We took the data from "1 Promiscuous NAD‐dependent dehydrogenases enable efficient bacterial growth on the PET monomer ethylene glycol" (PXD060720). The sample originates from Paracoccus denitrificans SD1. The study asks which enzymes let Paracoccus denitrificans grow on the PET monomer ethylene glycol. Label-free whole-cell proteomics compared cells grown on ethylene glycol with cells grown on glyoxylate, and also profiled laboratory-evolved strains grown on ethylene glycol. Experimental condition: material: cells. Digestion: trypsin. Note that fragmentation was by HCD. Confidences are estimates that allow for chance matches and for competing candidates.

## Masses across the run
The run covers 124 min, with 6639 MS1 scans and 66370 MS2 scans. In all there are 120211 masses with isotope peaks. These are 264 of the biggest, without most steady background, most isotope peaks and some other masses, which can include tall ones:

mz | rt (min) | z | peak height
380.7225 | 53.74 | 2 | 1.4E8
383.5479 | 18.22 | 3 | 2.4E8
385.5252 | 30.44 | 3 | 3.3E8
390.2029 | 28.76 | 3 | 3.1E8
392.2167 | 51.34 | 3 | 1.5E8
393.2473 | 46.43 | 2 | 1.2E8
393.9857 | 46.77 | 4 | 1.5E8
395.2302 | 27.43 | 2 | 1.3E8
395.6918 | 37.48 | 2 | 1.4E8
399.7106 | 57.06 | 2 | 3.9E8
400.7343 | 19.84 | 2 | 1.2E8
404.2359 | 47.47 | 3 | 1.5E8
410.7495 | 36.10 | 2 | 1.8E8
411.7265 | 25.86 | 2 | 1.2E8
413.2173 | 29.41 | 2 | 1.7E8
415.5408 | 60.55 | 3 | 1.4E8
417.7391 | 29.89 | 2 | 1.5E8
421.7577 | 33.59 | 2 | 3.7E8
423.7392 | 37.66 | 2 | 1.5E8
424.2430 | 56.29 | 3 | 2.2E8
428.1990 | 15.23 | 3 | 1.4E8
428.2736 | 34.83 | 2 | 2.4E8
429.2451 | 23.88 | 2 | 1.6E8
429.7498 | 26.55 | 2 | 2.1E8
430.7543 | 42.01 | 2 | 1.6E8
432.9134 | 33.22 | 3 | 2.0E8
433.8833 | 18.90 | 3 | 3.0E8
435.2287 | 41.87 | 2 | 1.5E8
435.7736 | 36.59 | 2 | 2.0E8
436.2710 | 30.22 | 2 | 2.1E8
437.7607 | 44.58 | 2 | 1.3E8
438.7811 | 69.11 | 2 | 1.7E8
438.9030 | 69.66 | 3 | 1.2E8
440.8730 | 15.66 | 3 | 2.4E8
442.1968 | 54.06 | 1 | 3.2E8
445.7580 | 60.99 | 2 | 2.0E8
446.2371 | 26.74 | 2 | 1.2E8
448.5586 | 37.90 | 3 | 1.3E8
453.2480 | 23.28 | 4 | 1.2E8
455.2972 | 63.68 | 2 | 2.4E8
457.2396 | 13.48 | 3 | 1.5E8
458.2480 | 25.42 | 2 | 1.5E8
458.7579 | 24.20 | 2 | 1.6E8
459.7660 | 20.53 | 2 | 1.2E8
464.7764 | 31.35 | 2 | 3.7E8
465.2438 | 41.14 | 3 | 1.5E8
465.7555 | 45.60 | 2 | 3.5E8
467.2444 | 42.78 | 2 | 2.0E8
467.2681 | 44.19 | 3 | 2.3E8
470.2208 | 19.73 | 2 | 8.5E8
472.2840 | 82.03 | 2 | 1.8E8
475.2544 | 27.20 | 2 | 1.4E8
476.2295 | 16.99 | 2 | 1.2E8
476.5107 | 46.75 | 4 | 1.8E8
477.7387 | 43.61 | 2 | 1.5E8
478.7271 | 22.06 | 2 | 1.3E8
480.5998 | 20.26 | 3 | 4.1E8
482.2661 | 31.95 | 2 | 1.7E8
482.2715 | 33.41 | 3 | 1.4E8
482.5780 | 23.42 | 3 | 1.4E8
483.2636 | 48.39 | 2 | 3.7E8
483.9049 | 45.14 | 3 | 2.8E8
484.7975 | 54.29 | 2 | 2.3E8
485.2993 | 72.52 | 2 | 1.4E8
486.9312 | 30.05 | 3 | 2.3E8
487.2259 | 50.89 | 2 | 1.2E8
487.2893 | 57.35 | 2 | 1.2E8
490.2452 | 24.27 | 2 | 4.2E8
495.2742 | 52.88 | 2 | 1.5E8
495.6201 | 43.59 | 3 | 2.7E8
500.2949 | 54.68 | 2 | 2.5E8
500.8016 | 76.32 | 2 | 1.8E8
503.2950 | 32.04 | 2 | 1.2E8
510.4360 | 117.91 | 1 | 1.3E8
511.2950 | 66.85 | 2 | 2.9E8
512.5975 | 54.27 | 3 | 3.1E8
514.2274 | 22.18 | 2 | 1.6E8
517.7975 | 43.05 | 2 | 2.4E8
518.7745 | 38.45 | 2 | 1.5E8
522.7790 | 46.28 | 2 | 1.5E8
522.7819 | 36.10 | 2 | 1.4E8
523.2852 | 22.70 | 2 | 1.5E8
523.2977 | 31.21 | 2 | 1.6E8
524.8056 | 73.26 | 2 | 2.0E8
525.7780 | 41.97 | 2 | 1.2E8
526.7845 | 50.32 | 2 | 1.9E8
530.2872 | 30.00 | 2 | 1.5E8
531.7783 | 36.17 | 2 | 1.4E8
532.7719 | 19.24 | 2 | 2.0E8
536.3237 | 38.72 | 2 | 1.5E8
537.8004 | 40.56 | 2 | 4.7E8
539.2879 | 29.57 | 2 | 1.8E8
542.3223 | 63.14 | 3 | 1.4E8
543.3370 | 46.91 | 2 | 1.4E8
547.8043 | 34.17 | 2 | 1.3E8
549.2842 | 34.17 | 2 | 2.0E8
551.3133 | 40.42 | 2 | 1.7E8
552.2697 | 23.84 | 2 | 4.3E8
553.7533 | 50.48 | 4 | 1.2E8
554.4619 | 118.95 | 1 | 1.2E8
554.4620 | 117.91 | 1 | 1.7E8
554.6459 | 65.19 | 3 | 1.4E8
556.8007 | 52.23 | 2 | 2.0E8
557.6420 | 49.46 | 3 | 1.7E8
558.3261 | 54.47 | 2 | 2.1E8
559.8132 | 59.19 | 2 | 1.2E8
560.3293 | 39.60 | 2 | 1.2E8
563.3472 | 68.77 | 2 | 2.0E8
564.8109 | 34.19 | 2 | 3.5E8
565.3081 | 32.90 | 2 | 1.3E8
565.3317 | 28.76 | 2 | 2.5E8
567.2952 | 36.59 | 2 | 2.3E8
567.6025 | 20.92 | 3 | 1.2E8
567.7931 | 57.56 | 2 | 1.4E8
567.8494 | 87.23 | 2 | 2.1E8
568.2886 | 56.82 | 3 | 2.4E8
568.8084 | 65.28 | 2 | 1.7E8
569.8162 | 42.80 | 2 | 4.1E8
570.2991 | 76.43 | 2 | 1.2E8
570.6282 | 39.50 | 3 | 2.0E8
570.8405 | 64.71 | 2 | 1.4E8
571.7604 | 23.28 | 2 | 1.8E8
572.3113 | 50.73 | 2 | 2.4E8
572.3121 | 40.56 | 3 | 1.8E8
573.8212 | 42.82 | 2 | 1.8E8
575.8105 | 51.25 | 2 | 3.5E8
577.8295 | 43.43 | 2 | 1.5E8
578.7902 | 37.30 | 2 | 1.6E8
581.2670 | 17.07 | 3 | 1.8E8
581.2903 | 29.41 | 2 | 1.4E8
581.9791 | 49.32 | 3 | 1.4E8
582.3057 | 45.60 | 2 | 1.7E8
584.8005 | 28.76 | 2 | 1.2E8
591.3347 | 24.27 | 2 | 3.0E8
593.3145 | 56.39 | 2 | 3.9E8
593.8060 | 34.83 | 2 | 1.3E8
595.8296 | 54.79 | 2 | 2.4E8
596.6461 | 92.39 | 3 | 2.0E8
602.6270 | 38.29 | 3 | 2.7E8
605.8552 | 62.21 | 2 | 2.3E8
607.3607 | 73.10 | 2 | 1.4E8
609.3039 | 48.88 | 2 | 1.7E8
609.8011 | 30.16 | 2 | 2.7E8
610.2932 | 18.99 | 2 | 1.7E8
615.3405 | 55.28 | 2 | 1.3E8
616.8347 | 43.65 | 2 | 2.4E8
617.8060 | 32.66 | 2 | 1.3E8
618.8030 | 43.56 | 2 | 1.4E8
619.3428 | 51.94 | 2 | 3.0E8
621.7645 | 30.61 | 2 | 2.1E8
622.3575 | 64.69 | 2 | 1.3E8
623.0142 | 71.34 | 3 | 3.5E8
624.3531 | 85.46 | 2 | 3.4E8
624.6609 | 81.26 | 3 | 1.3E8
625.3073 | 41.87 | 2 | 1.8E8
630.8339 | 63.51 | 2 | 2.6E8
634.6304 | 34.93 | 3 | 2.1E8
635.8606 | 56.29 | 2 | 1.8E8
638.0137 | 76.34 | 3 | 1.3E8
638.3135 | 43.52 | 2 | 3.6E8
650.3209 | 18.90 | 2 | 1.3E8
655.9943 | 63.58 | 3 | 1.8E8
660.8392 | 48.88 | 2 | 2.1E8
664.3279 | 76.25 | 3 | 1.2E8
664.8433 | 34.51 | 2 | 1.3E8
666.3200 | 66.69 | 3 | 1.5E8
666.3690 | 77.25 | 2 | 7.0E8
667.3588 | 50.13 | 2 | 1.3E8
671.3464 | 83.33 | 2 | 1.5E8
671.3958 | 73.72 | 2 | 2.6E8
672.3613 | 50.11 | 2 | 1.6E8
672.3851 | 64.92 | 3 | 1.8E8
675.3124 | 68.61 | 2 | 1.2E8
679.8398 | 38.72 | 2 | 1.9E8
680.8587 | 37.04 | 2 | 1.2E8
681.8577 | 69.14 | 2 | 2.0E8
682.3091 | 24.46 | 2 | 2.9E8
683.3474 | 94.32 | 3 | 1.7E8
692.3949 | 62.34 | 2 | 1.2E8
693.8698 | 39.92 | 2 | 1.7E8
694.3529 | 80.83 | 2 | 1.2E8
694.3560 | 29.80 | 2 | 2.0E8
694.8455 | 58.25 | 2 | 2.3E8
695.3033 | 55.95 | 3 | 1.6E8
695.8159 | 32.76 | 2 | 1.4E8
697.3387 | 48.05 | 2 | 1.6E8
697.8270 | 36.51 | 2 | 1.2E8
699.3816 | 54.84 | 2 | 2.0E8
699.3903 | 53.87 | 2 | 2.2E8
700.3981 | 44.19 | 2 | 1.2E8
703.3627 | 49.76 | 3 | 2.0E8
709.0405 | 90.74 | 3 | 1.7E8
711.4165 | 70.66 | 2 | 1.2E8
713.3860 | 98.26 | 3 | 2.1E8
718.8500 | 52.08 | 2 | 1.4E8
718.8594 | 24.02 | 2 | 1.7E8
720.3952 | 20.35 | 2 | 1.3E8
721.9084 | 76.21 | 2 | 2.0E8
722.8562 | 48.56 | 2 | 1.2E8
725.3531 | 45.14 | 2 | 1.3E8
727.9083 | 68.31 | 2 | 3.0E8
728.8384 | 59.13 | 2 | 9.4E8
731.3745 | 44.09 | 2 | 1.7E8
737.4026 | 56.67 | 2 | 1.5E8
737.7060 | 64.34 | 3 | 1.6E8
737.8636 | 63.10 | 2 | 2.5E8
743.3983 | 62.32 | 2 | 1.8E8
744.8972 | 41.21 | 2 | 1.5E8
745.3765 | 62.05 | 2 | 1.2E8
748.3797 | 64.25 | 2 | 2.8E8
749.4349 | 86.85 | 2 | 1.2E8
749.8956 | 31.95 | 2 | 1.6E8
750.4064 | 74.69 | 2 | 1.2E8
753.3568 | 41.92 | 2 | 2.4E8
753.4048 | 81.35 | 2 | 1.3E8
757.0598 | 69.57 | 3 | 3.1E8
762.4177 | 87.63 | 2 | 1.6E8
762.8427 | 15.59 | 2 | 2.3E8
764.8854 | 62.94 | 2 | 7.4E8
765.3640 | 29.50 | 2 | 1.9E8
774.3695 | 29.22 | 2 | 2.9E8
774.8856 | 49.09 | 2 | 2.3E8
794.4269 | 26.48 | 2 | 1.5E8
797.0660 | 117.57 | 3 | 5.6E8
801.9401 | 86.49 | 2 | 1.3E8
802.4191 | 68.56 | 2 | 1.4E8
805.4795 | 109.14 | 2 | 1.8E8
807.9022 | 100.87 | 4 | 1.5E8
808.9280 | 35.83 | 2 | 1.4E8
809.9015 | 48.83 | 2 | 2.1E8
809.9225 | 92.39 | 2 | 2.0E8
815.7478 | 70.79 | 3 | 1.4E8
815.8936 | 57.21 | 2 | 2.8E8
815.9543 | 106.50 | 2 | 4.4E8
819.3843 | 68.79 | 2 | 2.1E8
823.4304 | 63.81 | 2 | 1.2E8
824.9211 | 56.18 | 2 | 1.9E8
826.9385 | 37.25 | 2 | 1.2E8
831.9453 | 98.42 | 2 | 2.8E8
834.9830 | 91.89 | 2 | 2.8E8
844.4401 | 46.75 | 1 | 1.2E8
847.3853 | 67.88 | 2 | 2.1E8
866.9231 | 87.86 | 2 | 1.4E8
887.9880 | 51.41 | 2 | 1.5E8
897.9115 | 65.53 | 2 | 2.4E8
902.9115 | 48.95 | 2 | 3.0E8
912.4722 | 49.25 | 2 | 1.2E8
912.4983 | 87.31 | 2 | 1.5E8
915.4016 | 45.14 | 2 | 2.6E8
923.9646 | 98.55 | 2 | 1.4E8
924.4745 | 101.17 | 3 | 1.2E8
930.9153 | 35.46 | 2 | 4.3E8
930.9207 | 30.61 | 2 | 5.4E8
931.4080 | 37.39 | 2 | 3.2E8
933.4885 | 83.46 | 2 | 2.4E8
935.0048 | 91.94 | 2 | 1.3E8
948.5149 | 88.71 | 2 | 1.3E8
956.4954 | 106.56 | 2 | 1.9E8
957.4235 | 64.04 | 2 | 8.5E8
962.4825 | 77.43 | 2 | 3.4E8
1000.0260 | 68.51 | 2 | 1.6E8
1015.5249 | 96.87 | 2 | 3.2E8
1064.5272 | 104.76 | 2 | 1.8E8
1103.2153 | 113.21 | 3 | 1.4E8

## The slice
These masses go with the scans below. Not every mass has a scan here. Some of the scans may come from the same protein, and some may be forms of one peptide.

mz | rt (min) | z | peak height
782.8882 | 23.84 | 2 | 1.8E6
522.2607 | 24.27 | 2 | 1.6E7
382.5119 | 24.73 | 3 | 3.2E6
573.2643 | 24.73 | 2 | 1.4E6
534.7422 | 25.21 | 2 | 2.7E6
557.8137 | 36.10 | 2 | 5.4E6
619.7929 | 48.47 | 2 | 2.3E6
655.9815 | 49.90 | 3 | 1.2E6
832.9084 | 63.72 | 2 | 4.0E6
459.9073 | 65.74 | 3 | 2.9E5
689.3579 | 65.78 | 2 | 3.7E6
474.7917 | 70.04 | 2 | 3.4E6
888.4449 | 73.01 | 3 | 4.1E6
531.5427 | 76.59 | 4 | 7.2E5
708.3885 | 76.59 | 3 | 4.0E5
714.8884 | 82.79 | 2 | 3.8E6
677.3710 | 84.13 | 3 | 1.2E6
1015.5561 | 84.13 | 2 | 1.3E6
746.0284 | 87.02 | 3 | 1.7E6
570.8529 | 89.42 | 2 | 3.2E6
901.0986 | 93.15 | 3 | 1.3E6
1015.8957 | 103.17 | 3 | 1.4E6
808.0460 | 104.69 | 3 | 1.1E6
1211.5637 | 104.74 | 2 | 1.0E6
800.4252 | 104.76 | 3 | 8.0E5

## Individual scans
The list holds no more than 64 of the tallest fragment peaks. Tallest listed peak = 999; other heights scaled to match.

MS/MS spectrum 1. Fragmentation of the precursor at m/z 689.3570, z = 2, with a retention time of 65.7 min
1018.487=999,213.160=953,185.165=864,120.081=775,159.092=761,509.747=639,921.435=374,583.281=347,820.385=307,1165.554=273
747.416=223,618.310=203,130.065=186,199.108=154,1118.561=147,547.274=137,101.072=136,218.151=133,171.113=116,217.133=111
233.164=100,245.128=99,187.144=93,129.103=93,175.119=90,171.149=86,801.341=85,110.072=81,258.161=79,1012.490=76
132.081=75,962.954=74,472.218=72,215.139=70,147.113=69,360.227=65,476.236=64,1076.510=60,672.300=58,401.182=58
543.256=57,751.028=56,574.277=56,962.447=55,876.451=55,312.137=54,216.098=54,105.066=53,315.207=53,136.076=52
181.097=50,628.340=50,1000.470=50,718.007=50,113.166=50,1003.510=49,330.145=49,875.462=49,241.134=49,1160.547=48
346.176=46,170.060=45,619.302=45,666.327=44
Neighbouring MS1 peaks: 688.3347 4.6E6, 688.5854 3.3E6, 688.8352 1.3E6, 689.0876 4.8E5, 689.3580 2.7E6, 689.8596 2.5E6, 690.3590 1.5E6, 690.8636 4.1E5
Putative IDs:
  LVFPTMAAAEEAK (0.99)
Source protein: Putative peptidyl-prolyl cis-trans isomerase (Pden_2133, A1B3Y1)
Identified fragments:
147.11: y1
218.15: y2
476.24: y4
547.27: y5
618.31: y6
820.39: y8
921.44: y9
1018.49: y10
509.75: y10^2+
1165.55: y11
583.28: y11^2+
213.16: b2
360.23: b3
129.10: y1-H2O
1000.47: y10-H2O
574.28: y11-H2O^2+
185.17: a2
171.11: internal PT-CO
181.10: internal PT-H2O
199.11: internal PT
217.13: internal FP-CO
245.13: internal FP
346.18: internal FPT
401.18: internal PTMA
543.26: internal PTMAAA
120.08: immonium F

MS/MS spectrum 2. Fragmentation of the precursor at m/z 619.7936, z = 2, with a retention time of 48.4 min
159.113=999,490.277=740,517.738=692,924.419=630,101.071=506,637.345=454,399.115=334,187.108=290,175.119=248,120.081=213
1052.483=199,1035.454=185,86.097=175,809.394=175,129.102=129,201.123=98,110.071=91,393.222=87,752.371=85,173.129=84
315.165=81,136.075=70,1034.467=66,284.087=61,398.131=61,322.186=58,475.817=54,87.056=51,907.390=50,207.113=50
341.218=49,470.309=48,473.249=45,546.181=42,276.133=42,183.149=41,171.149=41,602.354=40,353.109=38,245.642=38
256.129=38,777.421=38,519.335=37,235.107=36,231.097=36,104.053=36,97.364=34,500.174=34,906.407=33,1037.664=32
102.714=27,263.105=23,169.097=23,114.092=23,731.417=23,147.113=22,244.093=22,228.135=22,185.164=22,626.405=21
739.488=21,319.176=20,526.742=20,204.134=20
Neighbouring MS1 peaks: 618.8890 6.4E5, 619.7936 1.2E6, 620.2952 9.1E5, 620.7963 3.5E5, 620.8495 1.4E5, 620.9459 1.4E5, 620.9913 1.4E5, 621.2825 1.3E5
Putative IDs: no confident match

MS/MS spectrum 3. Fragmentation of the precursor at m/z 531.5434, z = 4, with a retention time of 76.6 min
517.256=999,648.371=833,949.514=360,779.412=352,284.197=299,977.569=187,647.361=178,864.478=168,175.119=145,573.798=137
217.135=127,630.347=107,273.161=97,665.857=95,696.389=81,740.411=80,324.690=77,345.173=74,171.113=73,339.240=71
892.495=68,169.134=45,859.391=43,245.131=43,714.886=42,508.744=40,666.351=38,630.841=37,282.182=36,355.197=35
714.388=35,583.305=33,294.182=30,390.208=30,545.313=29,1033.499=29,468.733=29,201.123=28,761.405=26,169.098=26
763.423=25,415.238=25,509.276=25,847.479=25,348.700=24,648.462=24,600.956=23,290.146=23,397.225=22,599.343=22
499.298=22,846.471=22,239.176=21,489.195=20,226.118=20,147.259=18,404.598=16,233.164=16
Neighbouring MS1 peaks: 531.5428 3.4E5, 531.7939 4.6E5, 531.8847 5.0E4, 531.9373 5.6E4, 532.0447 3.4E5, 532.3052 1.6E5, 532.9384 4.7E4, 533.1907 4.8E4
Putative IDs:
  LDKIEPPALIPFEDVRDR (0.99)
Source protein: Putative peptidyl-prolyl cis-trans isomerase (Pden_2133, A1B3Y1)
Identified fragments:
175.12: y1
290.15: y2
545.31: y4
273.16: y4^2+
468.73: y7^2+
1033.50: y8
517.26: y8^2+
345.17: y8^3+
573.80: y9^2+
630.35: y10^2+
665.86: y11^2+
714.39: y12^2+
599.34: b5
696.39: b6
348.70: b6^2+
397.23: b7^2+
864.48: b8
977.57: b9
508.74: y8-NH3^2+
846.47: b8-H2O
201.12: a2
169.10: internal PA
217.14: internal PF-CO
245.13: internal PF
282.18: internal PAL
489.20: internal PFED
714.89: y12^2+ iso1
Apparently also in the isolation window: IGIMPGSIFK/2 at m/z 531.80, with b2 171.11, b3 284.20, y2 294.18, b4 415.24, y6 648.37, y7 779.41, y8 892.50, y9 949.51

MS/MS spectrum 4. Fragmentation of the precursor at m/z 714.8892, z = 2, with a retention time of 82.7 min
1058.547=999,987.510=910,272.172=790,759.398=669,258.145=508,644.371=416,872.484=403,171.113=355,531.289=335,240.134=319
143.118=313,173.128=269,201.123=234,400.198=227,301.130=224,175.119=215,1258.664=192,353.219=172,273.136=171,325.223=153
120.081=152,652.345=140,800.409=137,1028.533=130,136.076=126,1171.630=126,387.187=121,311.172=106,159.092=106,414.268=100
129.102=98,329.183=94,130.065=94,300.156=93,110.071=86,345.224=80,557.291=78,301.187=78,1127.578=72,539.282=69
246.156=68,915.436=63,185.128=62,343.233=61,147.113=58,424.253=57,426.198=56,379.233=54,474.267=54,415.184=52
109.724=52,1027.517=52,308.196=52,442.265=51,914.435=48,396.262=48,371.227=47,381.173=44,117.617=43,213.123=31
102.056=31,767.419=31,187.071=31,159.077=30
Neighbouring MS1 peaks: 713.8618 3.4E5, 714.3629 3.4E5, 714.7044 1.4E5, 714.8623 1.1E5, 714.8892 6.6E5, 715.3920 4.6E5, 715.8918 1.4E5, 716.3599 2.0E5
Putative IDs:
  GLSLADIDLGEVAR (0.99)
Source protein: Putative peptidyl-prolyl cis-trans isomerase (Pden_2133, A1B3Y1)
Identified fragments:
175.12: y1
246.16: y2
345.22: y3
474.27: y4
531.29: y5
644.37: y6
759.40: y7
872.48: y8
987.51: y9
1058.55: y10
1171.63: y11
1258.66: y12
171.11: b2
258.15: b3
371.23: b4
442.27: b5
557.29: b6
240.13: b3-H2O
353.22: b4-H2O
424.25: b5-H2O
539.28: b6-H2O
143.12: a2
343.23: a4
414.27: a5
159.08: internal AD-CO
173.13: internal LS-CO
185.13: internal LA
187.07: internal AD
201.12: internal LS
300.16: internal LAD
387.19: internal SLAD
415.18: internal ADID
102.06: immonium E
Apparently also in the isolation window: NWVLDFPPADPR/2 at m/z 713.86, with y2 272.17, b2 301.13, b3 400.20, y6 652.35, y8 914.44, y9 1027.52

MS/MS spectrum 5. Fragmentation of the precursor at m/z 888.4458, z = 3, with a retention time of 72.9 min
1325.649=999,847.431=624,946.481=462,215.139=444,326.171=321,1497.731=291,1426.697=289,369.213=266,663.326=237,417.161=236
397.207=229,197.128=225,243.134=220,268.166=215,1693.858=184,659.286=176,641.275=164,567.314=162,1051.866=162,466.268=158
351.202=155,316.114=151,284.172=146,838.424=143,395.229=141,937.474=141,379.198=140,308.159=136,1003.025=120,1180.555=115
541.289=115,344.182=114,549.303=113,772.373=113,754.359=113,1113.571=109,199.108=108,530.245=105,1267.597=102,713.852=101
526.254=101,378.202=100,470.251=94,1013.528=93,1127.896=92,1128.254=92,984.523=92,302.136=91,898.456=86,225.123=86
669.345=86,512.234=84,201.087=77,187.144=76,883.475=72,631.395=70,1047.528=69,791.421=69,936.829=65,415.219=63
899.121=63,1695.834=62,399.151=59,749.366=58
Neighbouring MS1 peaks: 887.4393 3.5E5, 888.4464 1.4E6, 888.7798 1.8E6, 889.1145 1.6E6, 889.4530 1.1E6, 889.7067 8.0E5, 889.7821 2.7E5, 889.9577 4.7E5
Putative IDs:
  ELTAEDLPTPVATPDETTLQAWHK (0.99)
Source protein: Putative peptidyl-prolyl cis-trans isomerase (Pden_2133, A1B3Y1)
Identified fragments:
284.17: y2
470.25: y3
541.29: y4
669.35: y5
883.48: y7
984.52: y8
1113.57: y9
1325.65: y11
663.33: y11^2+
1426.70: y12
713.85: y12^2+
1497.73: y13
749.37: y13^2+
1693.86: y15
847.43: y15^2+
946.48: y17^2+
1003.03: y18^2+
243.13: b2
344.18: b3
415.22: b4
659.29: b6
772.37: b7
838.42: y15-H2O^2+
937.47: y17-H2O^2+
225.12: b2-H2O
326.17: b3-H2O
397.21: b4-H2O
526.25: b5-H2O
641.28: b6-H2O
754.36: b7-H2O
215.14: a2
197.13: internal PV
199.11: internal PT
201.09: internal AE
268.17: internal PVA
302.14: internal TAE
316.11: internal AED
369.21: internal TPVA
395.23: internal PTPV
417.16: internal TAED
466.27: internal PTPVA
567.31: internal PTPVAT

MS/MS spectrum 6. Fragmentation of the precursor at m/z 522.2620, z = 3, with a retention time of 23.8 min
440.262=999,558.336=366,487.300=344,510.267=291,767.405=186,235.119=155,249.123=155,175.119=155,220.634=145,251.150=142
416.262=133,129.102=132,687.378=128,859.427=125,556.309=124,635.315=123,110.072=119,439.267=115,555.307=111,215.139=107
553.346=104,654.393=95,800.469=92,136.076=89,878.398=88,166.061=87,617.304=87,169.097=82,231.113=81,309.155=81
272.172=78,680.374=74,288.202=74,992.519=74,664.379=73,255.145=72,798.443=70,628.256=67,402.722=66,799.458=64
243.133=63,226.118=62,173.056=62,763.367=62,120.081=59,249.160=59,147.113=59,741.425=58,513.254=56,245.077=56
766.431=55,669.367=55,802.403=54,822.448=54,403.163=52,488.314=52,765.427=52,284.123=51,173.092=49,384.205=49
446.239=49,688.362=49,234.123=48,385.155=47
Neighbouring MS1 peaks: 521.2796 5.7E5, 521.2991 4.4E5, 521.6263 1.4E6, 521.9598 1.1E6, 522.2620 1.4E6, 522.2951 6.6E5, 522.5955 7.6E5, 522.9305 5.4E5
Putative IDs:
  IHPADTAGDEAAQIR (0.99)
Source protein: Putative peptidyl-prolyl cis-trans isomerase (Pden_2133, A1B3Y1)
Identified fragments:
175.12: y1
288.20: y2
416.26: y3
487.30: y4
558.34: y5
687.38: y6
802.40: y7
859.43: y8
251.15: b2
635.32: b6
763.37: b8
878.40: b9
669.37: y6-H2O
617.30: b6-H2O
309.16: b6-H2O^2+
284.12: internal PAD
110.07: immonium H
Apparently also in the isolation window: KPAAAPAGTGSTLPAPR/3 at m/z 521.63, with y2 272.17, b5 439.27, y4 440.26, y5 553.35, y6 654.39, b8 664.38, y7 741.43, b9 765.43, y8 798.44, b10 822.45

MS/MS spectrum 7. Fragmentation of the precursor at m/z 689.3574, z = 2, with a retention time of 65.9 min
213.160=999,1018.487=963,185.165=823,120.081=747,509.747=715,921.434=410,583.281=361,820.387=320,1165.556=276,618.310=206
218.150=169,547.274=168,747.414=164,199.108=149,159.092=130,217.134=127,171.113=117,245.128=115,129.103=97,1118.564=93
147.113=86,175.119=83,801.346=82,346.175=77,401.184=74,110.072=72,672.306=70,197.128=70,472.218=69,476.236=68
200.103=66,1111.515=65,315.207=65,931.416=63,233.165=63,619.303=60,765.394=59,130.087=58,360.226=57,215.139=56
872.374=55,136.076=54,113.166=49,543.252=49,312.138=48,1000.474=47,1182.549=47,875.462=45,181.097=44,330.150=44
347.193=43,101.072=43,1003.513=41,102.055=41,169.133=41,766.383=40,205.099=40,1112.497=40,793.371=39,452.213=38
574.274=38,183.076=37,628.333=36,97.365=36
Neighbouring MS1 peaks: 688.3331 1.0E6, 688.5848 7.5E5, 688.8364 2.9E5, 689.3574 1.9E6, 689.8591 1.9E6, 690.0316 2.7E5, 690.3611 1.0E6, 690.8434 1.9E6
Same precursor as scan 1 and at about the same time. Recurring here: that scan's y5, y6, y8, y9, y10, y10^2+, y11 and y11^2+.
Putative IDs:
  LVFPTMAAAEEAK (0.99)
Source protein: Putative peptidyl-prolyl cis-trans isomerase (Pden_2133, A1B3Y1)
Identified fragments:
147.11: y1
218.15: y2
347.19: y3
476.24: y4
547.27: y5
618.31: y6
820.39: y8
921.43: y9
1018.49: y10
509.75: y10^2+
1165.56: y11
583.28: y11^2+
213.16: b2
360.23: b3
129.10: y1-H2O
130.09: y1-NH3
452.21: y9-H2O^2+
1000.47: y10-H2O
574.27: y11-H2O^2+
185.17: a2
171.11: internal PT-CO
181.10: internal PT-H2O
199.11: internal PT
217.13: internal FP-CO
245.13: internal FP
312.14: internal PTM-H2O
330.15: internal PTM
346.18: internal FPT
401.18: internal PTMA
102.06: immonium E
120.08: immonium F

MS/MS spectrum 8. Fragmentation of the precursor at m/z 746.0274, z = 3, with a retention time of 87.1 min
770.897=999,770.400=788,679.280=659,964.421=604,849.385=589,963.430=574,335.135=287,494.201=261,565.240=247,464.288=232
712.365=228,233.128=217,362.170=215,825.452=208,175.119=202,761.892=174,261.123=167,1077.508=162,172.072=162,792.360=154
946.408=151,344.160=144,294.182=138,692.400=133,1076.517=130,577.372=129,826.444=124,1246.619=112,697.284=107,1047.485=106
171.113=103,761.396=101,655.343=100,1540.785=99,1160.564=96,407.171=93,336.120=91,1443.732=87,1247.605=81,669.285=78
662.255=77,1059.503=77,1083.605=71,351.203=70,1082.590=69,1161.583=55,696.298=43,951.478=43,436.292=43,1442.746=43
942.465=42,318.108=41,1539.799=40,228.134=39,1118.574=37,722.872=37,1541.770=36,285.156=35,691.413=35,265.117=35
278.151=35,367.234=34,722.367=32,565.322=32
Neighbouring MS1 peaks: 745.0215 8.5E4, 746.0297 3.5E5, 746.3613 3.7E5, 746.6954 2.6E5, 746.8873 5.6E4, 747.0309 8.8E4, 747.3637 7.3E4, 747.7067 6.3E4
Putative IDs: unidentified

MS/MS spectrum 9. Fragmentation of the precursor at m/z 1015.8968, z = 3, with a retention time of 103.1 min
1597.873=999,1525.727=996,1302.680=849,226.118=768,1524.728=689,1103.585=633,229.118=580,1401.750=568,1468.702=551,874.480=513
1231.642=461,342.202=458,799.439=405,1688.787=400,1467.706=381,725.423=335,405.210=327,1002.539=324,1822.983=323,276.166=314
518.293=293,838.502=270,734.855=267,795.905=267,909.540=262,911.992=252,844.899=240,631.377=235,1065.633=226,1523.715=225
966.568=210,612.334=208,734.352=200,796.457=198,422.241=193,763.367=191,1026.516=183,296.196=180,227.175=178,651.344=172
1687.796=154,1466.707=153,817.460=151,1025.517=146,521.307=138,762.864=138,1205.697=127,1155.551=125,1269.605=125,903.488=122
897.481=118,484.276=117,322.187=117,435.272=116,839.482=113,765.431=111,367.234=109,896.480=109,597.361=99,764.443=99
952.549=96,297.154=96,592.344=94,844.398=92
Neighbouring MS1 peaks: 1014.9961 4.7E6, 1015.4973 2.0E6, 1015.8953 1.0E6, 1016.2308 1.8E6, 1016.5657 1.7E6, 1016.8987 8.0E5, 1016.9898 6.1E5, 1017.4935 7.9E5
Putative IDs:
  LILQDAALAGVSAPQPVVAQTQGWLLETR (0.99)
Source protein: Putative peptidyl-prolyl cis-trans isomerase (Pden_2133, A1B3Y1)
Identified fragments:
276.17: y2
405.21: y3
518.29: y4
631.38: y5
817.46: y6
874.48: y7
1002.54: y8
1103.59: y9
1231.64: y10
1302.68: y11
1401.75: y12
1597.87: y14
799.44: y14^2+
1822.98: y16
911.99: y16^2+
227.18: b2
725.42: b7
838.50: b8
909.54: b9
966.57: b10
1065.63: b11
903.49: y16-NH3^2+
1205.70: b13-H2O
226.12: internal PQ
296.20: internal PVV
297.15: internal APQ
367.23: internal PVVA
422.24: internal PQPV
521.31: internal PQPVV
592.34: internal PQPVVA

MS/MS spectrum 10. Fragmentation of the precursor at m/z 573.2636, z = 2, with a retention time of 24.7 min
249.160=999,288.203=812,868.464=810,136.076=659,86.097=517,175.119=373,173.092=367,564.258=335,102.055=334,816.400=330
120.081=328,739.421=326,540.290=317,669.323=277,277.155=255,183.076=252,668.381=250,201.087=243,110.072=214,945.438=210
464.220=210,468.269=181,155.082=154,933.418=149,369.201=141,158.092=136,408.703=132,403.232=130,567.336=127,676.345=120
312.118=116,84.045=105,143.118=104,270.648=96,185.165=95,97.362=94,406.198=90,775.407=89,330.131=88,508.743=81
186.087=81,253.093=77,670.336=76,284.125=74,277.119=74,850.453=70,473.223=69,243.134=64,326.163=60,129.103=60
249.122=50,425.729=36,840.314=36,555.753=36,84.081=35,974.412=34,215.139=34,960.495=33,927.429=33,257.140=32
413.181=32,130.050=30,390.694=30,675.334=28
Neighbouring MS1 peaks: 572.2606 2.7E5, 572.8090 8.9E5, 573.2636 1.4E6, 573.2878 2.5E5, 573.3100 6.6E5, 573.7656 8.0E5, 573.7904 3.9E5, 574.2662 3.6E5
Putative IDs:
  EAEFEHDLR (0.99)
Source protein: Putative peptidyl-prolyl cis-trans isomerase (Pden_2133, A1B3Y1)
Identified fragments:
175.12: y1
288.20: y2
403.23: y3
540.29: y4
270.65: y4^2+
816.40: y6
408.70: y6^2+
945.44: y7
473.22: y7^2+
508.74: y8^2+
201.09: b2
330.13: b3
158.09: y1-NH3
326.16: y5-H2O^2+
927.43: y7-H2O
464.22: y7-H2O^2+
183.08: b2-H2O
312.12: b3-H2O
840.31: b7-H2O
102.06: a1
173.09: a2
564.26: precursor-H2O^2+
249.12: internal EF-CO
253.09: internal HD
277.12: internal EF
84.05: immonium E-H2O
86.10: immonium L/I
110.07: immonium H
120.08: immonium F
Apparently also in the isolation window: YIEATVVGHR/2 at m/z 572.81, with b2 277.16, y3 369.20, b3 406.20, y4 468.27, y5 567.34, y6 668.38, y7 739.42, y8 868.46

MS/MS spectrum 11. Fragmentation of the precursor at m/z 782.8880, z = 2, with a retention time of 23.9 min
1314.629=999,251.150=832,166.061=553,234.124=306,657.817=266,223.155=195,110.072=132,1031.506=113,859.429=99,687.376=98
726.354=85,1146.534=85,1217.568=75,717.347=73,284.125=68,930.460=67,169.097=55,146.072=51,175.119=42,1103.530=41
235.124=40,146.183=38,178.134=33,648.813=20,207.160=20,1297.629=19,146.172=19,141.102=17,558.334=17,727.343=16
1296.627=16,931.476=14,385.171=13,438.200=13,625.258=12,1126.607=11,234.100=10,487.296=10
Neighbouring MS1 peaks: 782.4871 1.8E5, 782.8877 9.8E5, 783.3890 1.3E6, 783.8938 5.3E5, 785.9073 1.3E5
The same neutral mass as scan 6, in a different charge state and at about the same time. The peaks in common include that scan's b2, y1, y4, y5, y6 and y8.
Putative IDs:
  IHPADTAGDEAAQIR (0.99)
Source protein: Putative peptidyl-prolyl cis-trans isomerase (Pden_2133, A1B3Y1)
Identified fragments:
175.12: y1
487.30: y4
558.33: y5
687.38: y6
859.43: y8
930.46: y9
1031.51: y10
1146.53: y11
1217.57: y12
1314.63: y13
657.82: y13^2+
726.35: y14^2+
251.15: b2
1296.63: y13-H2O
648.81: y13-H2O^2+
717.35: y14-H2O^2+
223.16: a2
141.10: internal PA-CO
169.10: internal PA
284.13: internal PAD
385.17: internal PADT
110.07: immonium H
1297.63: y13-H2O iso1

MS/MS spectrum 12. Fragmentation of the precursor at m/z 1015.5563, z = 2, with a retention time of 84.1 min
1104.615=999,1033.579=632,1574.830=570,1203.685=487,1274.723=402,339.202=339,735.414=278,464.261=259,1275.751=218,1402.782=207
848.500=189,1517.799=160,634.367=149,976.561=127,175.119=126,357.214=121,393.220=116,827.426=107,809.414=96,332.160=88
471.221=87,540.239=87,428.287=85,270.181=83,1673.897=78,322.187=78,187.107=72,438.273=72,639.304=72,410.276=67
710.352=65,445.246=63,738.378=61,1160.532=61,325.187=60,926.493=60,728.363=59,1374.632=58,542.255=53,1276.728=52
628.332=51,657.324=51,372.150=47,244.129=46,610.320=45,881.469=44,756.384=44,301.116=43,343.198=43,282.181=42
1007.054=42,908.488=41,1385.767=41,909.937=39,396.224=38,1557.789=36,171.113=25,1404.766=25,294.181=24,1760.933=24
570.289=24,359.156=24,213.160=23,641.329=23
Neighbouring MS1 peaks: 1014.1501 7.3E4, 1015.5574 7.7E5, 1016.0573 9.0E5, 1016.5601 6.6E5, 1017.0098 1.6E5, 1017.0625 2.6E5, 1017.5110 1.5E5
Putative IDs:
  LGVSVGDQAVAGQITGIAAFR (0.99)
Source protein: Putative peptidyl-prolyl cis-trans isomerase (Pden_2133, A1B3Y1)
Identified fragments:
175.12: y1
322.19: y2
393.22: y3
464.26: y4
634.37: y6
735.41: y7
848.50: y8
976.56: y9
1033.58: y10
1104.62: y11
1203.69: y12
1274.72: y13
1402.78: y14
1517.80: y15
1574.83: y16
1673.90: y17
1760.93: y18
171.11: b2
270.18: b3
357.21: b4
628.33: b7
756.38: b8
827.43: b9
926.49: b10
1557.79: y16-NH3
339.20: b4-H2O
438.27: b5-H2O
610.32: b7-H2O
738.38: b8-H2O
809.41: b9-H2O
908.49: b10-H2O
187.11: internal VS
244.13: internal GVS
301.12: internal GDQ
325.19: internal QIT-H2O
343.20: internal QIT
359.16: internal SVGD
372.15: internal GDQA

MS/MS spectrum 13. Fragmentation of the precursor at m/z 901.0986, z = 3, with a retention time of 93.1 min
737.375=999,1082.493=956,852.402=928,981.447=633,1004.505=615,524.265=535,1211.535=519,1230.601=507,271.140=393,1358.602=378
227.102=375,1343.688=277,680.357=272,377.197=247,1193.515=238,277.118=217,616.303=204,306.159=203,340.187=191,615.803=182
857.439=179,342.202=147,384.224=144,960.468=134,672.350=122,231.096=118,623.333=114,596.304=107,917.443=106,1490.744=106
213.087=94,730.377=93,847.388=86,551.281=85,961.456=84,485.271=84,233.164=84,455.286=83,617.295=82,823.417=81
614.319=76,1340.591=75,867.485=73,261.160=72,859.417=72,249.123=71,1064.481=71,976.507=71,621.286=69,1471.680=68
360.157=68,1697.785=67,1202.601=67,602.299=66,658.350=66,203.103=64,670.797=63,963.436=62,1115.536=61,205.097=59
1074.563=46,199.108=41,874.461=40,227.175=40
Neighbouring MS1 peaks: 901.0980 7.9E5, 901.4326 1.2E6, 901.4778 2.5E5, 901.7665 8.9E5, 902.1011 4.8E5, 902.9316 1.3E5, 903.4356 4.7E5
Putative IDs:
  AAQLTEKDFPELFETEDGGVFAMR (0.99)
Source protein: Putative peptidyl-prolyl cis-trans isomerase (Pden_2133, A1B3Y1)
Identified fragments:
306.16: y2
377.20: y3
524.27: y4
623.33: y5
680.36: y6
737.38: y7
852.40: y8
981.45: y9
1082.49: y10
1211.54: y11
1358.60: y12
1471.68: y13
1697.79: y15
271.14: b3
384.22: b4
485.27: b5
614.32: b6
857.44: b8
1004.51: b9
551.28: b10^2+
1230.60: b11
615.80: b11^2+
1343.69: b12
672.35: b12^2+
1490.74: b13
963.44: y9-H2O
1064.48: y10-H2O
1193.52: y11-H2O
1340.59: y12-H2O
670.80: y12-H2O^2+
596.30: b6-H2O
976.51: a9
1202.60: a11
199.11: internal PE-CO
203.10: internal TE-CO
213.09: internal TE-H2O
227.10: internal PE
231.10: internal TE
233.16: internal LF-CO
249.12: internal FE-CO
261.16: internal LF
277.12: internal FE
340.19: internal PEL
360.16: internal DFP
616.30: b11^2+ iso1

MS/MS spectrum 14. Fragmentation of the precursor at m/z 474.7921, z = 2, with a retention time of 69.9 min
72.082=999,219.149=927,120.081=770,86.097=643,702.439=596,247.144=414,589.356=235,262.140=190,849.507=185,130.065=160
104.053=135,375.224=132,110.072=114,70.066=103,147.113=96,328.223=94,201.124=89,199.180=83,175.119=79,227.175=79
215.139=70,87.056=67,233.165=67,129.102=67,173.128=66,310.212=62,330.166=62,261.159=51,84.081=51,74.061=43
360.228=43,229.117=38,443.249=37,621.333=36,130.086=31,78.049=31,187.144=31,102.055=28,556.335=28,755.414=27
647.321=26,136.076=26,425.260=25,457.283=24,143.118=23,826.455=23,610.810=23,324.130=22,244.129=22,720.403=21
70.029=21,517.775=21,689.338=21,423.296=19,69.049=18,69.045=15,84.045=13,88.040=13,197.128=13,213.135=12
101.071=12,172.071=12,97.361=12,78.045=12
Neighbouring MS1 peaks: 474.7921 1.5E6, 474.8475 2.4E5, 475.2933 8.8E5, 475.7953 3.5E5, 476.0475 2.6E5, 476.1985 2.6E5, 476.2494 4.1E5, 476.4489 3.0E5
Putative IDs:
  VFLITLDK (0.99)
Source protein: Putative peptidyl-prolyl cis-trans isomerase (Pden_2133, A1B3Y1)
Identified fragments:
147.11: y1
262.14: y2
375.22: y3
589.36: y5
702.44: y6
849.51: y7
425.26: y7^2+
247.14: b2
360.23: b3
129.10: y1-H2O
130.09: y1-NH3
244.13: y2-H2O
219.15: a2
187.14: internal IT-CO
197.13: internal IT-H2O
199.18: internal LI-CO
201.12: internal LD-CO
215.14: internal IT
227.18: internal LI
229.12: internal LD
233.17: internal FL-CO
261.16: internal FL
310.21: internal LIT-H2O
328.22: internal LIT
330.17: internal TLD
443.25: internal ITLD
72.08: immonium V
74.06: immonium T
84.08: immonium K-NH3
86.10: immonium L/I
88.04: immonium D
120.08: immonium F

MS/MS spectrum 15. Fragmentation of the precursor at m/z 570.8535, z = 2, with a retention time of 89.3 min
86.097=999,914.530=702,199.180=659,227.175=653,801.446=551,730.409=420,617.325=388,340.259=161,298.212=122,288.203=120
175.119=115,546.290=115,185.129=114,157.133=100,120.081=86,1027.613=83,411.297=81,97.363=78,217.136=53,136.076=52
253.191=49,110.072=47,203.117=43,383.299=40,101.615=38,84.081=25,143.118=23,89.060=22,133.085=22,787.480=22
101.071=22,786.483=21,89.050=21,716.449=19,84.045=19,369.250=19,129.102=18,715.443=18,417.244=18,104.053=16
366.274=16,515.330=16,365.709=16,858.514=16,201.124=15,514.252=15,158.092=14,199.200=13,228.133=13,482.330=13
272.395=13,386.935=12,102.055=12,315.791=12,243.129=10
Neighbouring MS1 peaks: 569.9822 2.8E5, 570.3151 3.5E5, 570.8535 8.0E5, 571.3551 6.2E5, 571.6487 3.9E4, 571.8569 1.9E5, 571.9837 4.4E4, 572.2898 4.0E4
Putative IDs:
  LLLALAEELR (0.99)
Source protein: Putative peptidyl-prolyl cis-trans isomerase (Pden_2133, A1B3Y1)
Identified fragments:
175.12: y1
288.20: y2
417.24: y3
546.29: y4
617.33: y5
730.41: y6
365.71: y6^2+
801.45: y7
914.53: y8
1027.61: y9
227.18: b2
340.26: b3
411.30: b4
158.09: y1-NH3
199.18: a2
383.30: a4
157.13: internal LA-CO
185.13: internal LA
298.21: internal LLA
369.25: internal LALA
84.05: immonium E-H2O
86.10: immonium L/I
102.06: immonium E

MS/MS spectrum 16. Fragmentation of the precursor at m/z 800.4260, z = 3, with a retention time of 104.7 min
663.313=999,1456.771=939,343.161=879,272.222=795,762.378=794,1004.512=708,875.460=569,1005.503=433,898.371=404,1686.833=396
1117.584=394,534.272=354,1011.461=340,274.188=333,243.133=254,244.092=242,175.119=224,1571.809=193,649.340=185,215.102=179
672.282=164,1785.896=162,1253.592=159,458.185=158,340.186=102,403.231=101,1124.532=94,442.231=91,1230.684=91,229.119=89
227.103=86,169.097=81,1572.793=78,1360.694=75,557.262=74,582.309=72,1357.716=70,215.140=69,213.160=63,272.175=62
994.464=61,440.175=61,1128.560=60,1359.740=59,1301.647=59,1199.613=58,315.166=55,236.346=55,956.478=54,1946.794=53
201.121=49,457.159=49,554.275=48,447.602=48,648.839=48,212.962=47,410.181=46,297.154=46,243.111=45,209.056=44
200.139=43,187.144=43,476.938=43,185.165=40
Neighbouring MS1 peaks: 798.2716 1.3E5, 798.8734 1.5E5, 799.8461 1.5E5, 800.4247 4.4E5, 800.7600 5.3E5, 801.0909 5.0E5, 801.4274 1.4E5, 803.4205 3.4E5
Putative IDs: no peptide assigned

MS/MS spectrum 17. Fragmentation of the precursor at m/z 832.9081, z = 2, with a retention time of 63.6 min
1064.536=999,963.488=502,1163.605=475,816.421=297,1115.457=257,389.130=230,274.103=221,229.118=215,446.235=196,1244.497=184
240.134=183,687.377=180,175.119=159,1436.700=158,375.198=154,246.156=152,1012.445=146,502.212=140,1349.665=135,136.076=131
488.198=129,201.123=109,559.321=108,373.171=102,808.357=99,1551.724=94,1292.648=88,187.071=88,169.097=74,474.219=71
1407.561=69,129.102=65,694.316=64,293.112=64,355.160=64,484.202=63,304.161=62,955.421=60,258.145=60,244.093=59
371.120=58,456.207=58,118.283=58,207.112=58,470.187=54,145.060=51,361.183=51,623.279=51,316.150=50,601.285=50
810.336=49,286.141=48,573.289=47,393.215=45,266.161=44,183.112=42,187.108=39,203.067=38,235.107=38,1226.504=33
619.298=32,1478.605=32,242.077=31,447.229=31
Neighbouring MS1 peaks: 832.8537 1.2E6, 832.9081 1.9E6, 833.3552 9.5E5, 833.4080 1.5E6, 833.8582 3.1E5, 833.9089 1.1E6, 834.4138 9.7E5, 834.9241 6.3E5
Putative IDs:
  IDSGEVTFEQLAAER (0.99)
Source protein: Putative peptidyl-prolyl cis-trans isomerase (Pden_2133, A1B3Y1)
Identified fragments:
175.12: y1
304.16: y2
375.20: y3
446.24: y4
559.32: y5
687.38: y6
816.42: y7
963.49: y8
1064.54: y9
1163.61: y10
1292.65: y11
1349.67: y12
1436.70: y13
1551.72: y14
229.12: b2
316.15: b3
373.17: b4
502.21: b5
601.29: b6
355.16: b4-H2O
484.20: b5-H2O
201.12: a2
474.22: a5
573.29: a6
145.06: internal SG
187.07: internal GE
203.07: internal DS
274.10: internal SGE
286.14: internal GEV
389.13: internal DSGE

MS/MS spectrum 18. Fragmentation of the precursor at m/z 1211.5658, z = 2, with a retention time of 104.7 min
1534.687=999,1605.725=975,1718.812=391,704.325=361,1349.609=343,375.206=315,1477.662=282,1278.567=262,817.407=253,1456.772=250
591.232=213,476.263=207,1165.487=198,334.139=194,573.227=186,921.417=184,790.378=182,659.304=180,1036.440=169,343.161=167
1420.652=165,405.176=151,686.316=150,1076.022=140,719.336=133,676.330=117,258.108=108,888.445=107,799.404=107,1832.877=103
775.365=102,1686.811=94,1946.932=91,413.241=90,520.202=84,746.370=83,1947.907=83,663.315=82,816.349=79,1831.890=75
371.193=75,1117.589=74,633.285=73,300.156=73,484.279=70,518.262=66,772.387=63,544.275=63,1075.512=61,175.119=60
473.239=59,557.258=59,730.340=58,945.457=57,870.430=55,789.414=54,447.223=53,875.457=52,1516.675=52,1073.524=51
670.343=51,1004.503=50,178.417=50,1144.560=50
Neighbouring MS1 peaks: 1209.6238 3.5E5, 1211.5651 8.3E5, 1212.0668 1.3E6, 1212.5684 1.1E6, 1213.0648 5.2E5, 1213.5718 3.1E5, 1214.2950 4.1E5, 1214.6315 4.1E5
Putative IDs:
  AGEFADLLAGGAALEDMAQDTPMK (0.99)
Source protein: Putative peptidyl-prolyl cis-trans isomerase (Pden_2133, A1B3Y1)
Identified fragments:
375.21: y3
719.34: y6
790.38: y7
921.42: y8
1036.44: y9
1165.49: y10
1278.57: y11
1349.61: y12
1420.65: y13
1477.66: y14
1534.69: y15
1605.73: y16
1718.81: y17
1831.89: y18
1946.93: y19
258.11: b3
405.18: b4
704.33: b7
817.41: b8
888.45: b9
945.46: b10
1073.52: b12
1144.56: b13
1516.68: y15-H2O
573.23: b6-H2O
686.32: b7-H2O
799.40: b8-H2O
870.43: b9-H2O
676.33: a7
789.41: a8
300.16: internal ADL
334.14: internal GEF
413.24: internal ADLL
447.22: internal FADL

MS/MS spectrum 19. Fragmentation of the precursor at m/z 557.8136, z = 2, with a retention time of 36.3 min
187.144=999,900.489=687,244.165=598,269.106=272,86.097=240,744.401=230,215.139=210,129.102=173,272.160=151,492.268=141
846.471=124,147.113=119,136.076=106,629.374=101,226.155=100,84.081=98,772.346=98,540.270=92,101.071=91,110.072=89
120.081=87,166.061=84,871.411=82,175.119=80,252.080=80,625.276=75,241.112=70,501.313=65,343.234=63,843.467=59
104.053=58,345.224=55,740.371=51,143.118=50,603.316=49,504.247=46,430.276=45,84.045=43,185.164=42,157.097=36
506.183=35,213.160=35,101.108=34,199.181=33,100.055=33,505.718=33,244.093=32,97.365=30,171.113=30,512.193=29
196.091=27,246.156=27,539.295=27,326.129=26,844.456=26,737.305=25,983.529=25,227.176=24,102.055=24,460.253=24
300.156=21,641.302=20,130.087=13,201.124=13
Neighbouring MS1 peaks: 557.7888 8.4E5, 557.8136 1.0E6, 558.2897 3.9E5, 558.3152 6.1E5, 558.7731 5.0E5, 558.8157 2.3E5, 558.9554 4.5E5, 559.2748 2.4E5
Putative IDs:
  TIGVDQAALAR (0.99)
Source protein: Putative peptidyl-prolyl cis-trans isomerase (Pden_2133, A1B3Y1)
Identified fragments:
175.12: y1
246.16: y2
430.28: y4
501.31: y5
629.37: y6
744.40: y7
843.47: y8
900.49: y9
215.14: b2
272.16: b3
187.14: a2
244.17: a3
129.10: internal GV-CO
143.12: internal IG-CO
157.10: internal GV
171.11: internal IG
244.09: internal DQ
84.05: immonium Q-NH3
86.10: immonium L/I
101.07: immonium Q
Apparently also in the isolation window: MHGGEIFVPK/2 at m/z 557.79, with y1 147.11, b2 269.11, b3 326.13, y3 343.23, b5 512.19, b6 625.28, b7 772.35, y8 846.47, b8 871.41, y9 983.53

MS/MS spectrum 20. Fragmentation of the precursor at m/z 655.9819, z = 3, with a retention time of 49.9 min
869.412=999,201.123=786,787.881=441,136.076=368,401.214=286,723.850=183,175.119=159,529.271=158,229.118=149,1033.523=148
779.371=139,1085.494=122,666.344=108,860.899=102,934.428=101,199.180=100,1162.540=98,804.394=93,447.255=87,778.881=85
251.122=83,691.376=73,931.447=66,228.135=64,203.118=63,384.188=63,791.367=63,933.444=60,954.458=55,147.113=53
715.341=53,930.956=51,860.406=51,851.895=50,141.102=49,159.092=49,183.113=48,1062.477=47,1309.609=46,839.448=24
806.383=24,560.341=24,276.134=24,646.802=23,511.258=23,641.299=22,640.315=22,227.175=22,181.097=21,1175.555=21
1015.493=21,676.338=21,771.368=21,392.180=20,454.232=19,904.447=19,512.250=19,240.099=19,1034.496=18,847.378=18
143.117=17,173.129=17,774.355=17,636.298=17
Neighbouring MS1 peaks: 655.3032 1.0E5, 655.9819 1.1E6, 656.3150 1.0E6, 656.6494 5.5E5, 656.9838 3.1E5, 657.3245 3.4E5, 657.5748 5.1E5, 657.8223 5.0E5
Putative IDs:
  DLYQDRIEEFQQPER (0.99)
Source protein: Putative peptidyl-prolyl cis-trans isomerase (Pden_2133, A1B3Y1)
Identified fragments:
175.12: y1
401.21: y3
529.27: y4
804.39: y6
933.44: y7
1062.48: y8
1175.56: y9
666.34: y10^2+
723.85: y11^2+
787.88: y12^2+
869.41: y13^2+
229.12: b2
392.18: b3
791.37: b6
904.45: b7
1162.54: b9
1309.61: b10
384.19: y3-NH3
511.26: y4-H2O
512.25: y4-NH3
715.34: y11-NH3^2+
778.88: y12-H2O^2+
779.37: y12-NH3^2+
860.41: y13-H2O^2+
860.90: y13-NH3^2+
1015.49: b8-H2O
646.80: b10-NH3^2+
201.12: a2
276.13: internal FQ
136.08: immonium Y

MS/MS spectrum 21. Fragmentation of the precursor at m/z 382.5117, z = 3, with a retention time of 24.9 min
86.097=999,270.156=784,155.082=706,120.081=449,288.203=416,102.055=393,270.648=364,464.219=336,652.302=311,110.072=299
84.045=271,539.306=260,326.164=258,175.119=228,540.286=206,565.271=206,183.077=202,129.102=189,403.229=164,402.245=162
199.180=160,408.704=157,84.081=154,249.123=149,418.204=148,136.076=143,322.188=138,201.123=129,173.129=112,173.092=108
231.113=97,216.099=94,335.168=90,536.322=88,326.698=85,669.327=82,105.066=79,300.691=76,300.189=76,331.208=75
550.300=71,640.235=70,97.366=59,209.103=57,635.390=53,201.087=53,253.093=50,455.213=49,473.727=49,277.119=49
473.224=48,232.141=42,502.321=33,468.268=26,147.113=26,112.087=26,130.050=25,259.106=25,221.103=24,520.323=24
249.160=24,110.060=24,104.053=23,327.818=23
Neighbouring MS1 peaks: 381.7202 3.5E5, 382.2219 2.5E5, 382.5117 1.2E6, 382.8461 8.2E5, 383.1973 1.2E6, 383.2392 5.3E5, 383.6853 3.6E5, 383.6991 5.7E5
Same neutral mass as scan 10, at another charge and at about the same time. Shared peaks include scan 10's b2, y1, y2, y3, y4, y4^2+, y6^2+ and y7^2+.
Putative IDs:
  EAEFEHDLR (0.99)
Source protein: Putative peptidyl-prolyl cis-trans isomerase (Pden_2133, A1B3Y1)
Identified fragments:
175.12: y1
288.20: y2
403.23: y3
540.29: y4
270.65: y4^2+
669.33: y5
335.17: y5^2+
408.70: y6^2+
473.22: y7^2+
201.09: b2
652.30: y5-NH3
326.16: y5-H2O^2+
464.22: y7-H2O^2+
183.08: b2-H2O
102.06: a1
173.09: a2
249.12: internal EF-CO
253.09: internal HD
259.11: internal EF-H2O
277.12: internal EF
84.05: immonium E-H2O
86.10: immonium L/I
110.07: immonium H
112.09: immonium R-NH3
120.08: immonium F
473.73: y7^2+ iso1

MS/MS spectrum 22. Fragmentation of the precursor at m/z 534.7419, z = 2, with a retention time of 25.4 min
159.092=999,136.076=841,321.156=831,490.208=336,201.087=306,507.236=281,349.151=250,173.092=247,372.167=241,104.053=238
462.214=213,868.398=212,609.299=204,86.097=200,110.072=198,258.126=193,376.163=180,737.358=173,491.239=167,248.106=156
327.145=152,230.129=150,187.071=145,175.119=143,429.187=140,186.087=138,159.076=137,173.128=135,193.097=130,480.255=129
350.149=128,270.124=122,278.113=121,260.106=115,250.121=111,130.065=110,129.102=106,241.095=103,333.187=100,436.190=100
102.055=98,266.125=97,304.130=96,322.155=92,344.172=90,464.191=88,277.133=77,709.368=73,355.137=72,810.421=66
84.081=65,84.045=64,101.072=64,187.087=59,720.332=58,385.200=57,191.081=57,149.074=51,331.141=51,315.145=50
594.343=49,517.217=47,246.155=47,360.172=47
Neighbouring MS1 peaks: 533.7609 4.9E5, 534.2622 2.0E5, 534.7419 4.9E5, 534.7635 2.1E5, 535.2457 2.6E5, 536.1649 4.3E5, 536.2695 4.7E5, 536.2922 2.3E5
Putative IDs:
  AEMQEFSAR (0.99)
Source protein: Putative peptidyl-prolyl cis-trans isomerase (Pden_2133, A1B3Y1)
Identified fragments:
175.12: y1
246.16: y2
333.19: y3
480.26: y4
609.30: y5
737.36: y6
868.40: y7
201.09: b2
720.33: y6-NH3
173.09: a2
304.13: a3
84.05: immonium E-H2O
101.07: immonium Q
102.06: immonium E
104.05: immonium M

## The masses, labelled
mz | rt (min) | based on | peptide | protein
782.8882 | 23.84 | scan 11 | IHPADTAGDEAAQIR | Putative peptidyl-prolyl cis-trans isomerase (A1B3Y1)
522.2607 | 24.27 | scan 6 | IHPADTAGDEAAQIR | Putative peptidyl-prolyl cis-trans isomerase (A1B3Y1)
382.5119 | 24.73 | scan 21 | EAEFEHDLR | Putative peptidyl-prolyl cis-trans isomerase (A1B3Y1)
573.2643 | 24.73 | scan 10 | EAEFEHDLR | Putative peptidyl-prolyl cis-trans isomerase (A1B3Y1)
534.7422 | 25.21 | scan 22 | AEMQEFSAR | Putative peptidyl-prolyl cis-trans isomerase (A1B3Y1)
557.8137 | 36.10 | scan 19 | TIGVDQAALAR | Putative peptidyl-prolyl cis-trans isomerase (A1B3Y1)
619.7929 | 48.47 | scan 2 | not assigned | -
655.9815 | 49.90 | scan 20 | DLYQDRIEEFQQPER | Putative peptidyl-prolyl cis-trans isomerase (A1B3Y1)
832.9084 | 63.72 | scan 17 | IDSGEVTFEQLAAER | Putative peptidyl-prolyl cis-trans isomerase (A1B3Y1)
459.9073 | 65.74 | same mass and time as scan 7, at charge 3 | LVFPTMAAAEEAK | Putative peptidyl-prolyl cis-trans isomerase (A1B3Y1)
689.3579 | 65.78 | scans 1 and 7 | LVFPTMAAAEEAK | Putative peptidyl-prolyl cis-trans isomerase (A1B3Y1)
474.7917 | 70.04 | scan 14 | VFLITLDK | Putative peptidyl-prolyl cis-trans isomerase (A1B3Y1)
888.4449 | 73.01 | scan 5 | ELTAEDLPTPVATPDETTLQAWHK | Putative peptidyl-prolyl cis-trans isomerase (A1B3Y1)
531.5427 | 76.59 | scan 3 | LDKIEPPALIPFEDVRDR | Putative peptidyl-prolyl cis-trans isomerase (A1B3Y1)
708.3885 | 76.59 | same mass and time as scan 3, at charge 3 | LDKIEPPALIPFEDVRDR | Putative peptidyl-prolyl cis-trans isomerase (A1B3Y1)
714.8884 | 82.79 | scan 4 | GLSLADIDLGEVAR | Putative peptidyl-prolyl cis-trans isomerase (A1B3Y1)
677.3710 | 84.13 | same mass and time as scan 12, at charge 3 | LGVSVGDQAVAGQITGIAAFR | Putative peptidyl-prolyl cis-trans isomerase (A1B3Y1)
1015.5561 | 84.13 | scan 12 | LGVSVGDQAVAGQITGIAAFR | Putative peptidyl-prolyl cis-trans isomerase (A1B3Y1)
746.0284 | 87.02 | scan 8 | not assigned | -
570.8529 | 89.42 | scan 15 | LLLALAEELR | Putative peptidyl-prolyl cis-trans isomerase (A1B3Y1)
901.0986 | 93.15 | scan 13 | AAQLTEKDFPELFETEDGGVFAMR | Putative peptidyl-prolyl cis-trans isomerase (A1B3Y1)
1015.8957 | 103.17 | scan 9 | LILQDAALAGVSAPQPVVAQTQGWLLETR | Putative peptidyl-prolyl cis-trans isomerase (A1B3Y1)
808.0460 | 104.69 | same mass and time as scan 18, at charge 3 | AGEFADLLAGGAALEDMAQDTPMK | Putative peptidyl-prolyl cis-trans isomerase (A1B3Y1)
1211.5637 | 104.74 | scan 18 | AGEFADLLAGGAALEDMAQDTPMK | Putative peptidyl-prolyl cis-trans isomerase (A1B3Y1)
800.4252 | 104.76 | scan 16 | not assigned | -

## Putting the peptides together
- Scans 1, 3, 4, 5, 6, 7, 9, 10, 11, 12, 13, 14, 15, 17, 18, 19, 20, 21 and 22: 16 peptides of Putative peptidyl-prolyl cis-trans isomerase (Pden_2133, A1B3Y1). These scans cover residues 55-63, 75-85, 99-119, 141-149, 155-183, 189-212, 249-263, 269-281, 284-312, 380-403, 430-471, 484-493 and 586-608 of its 652 residues.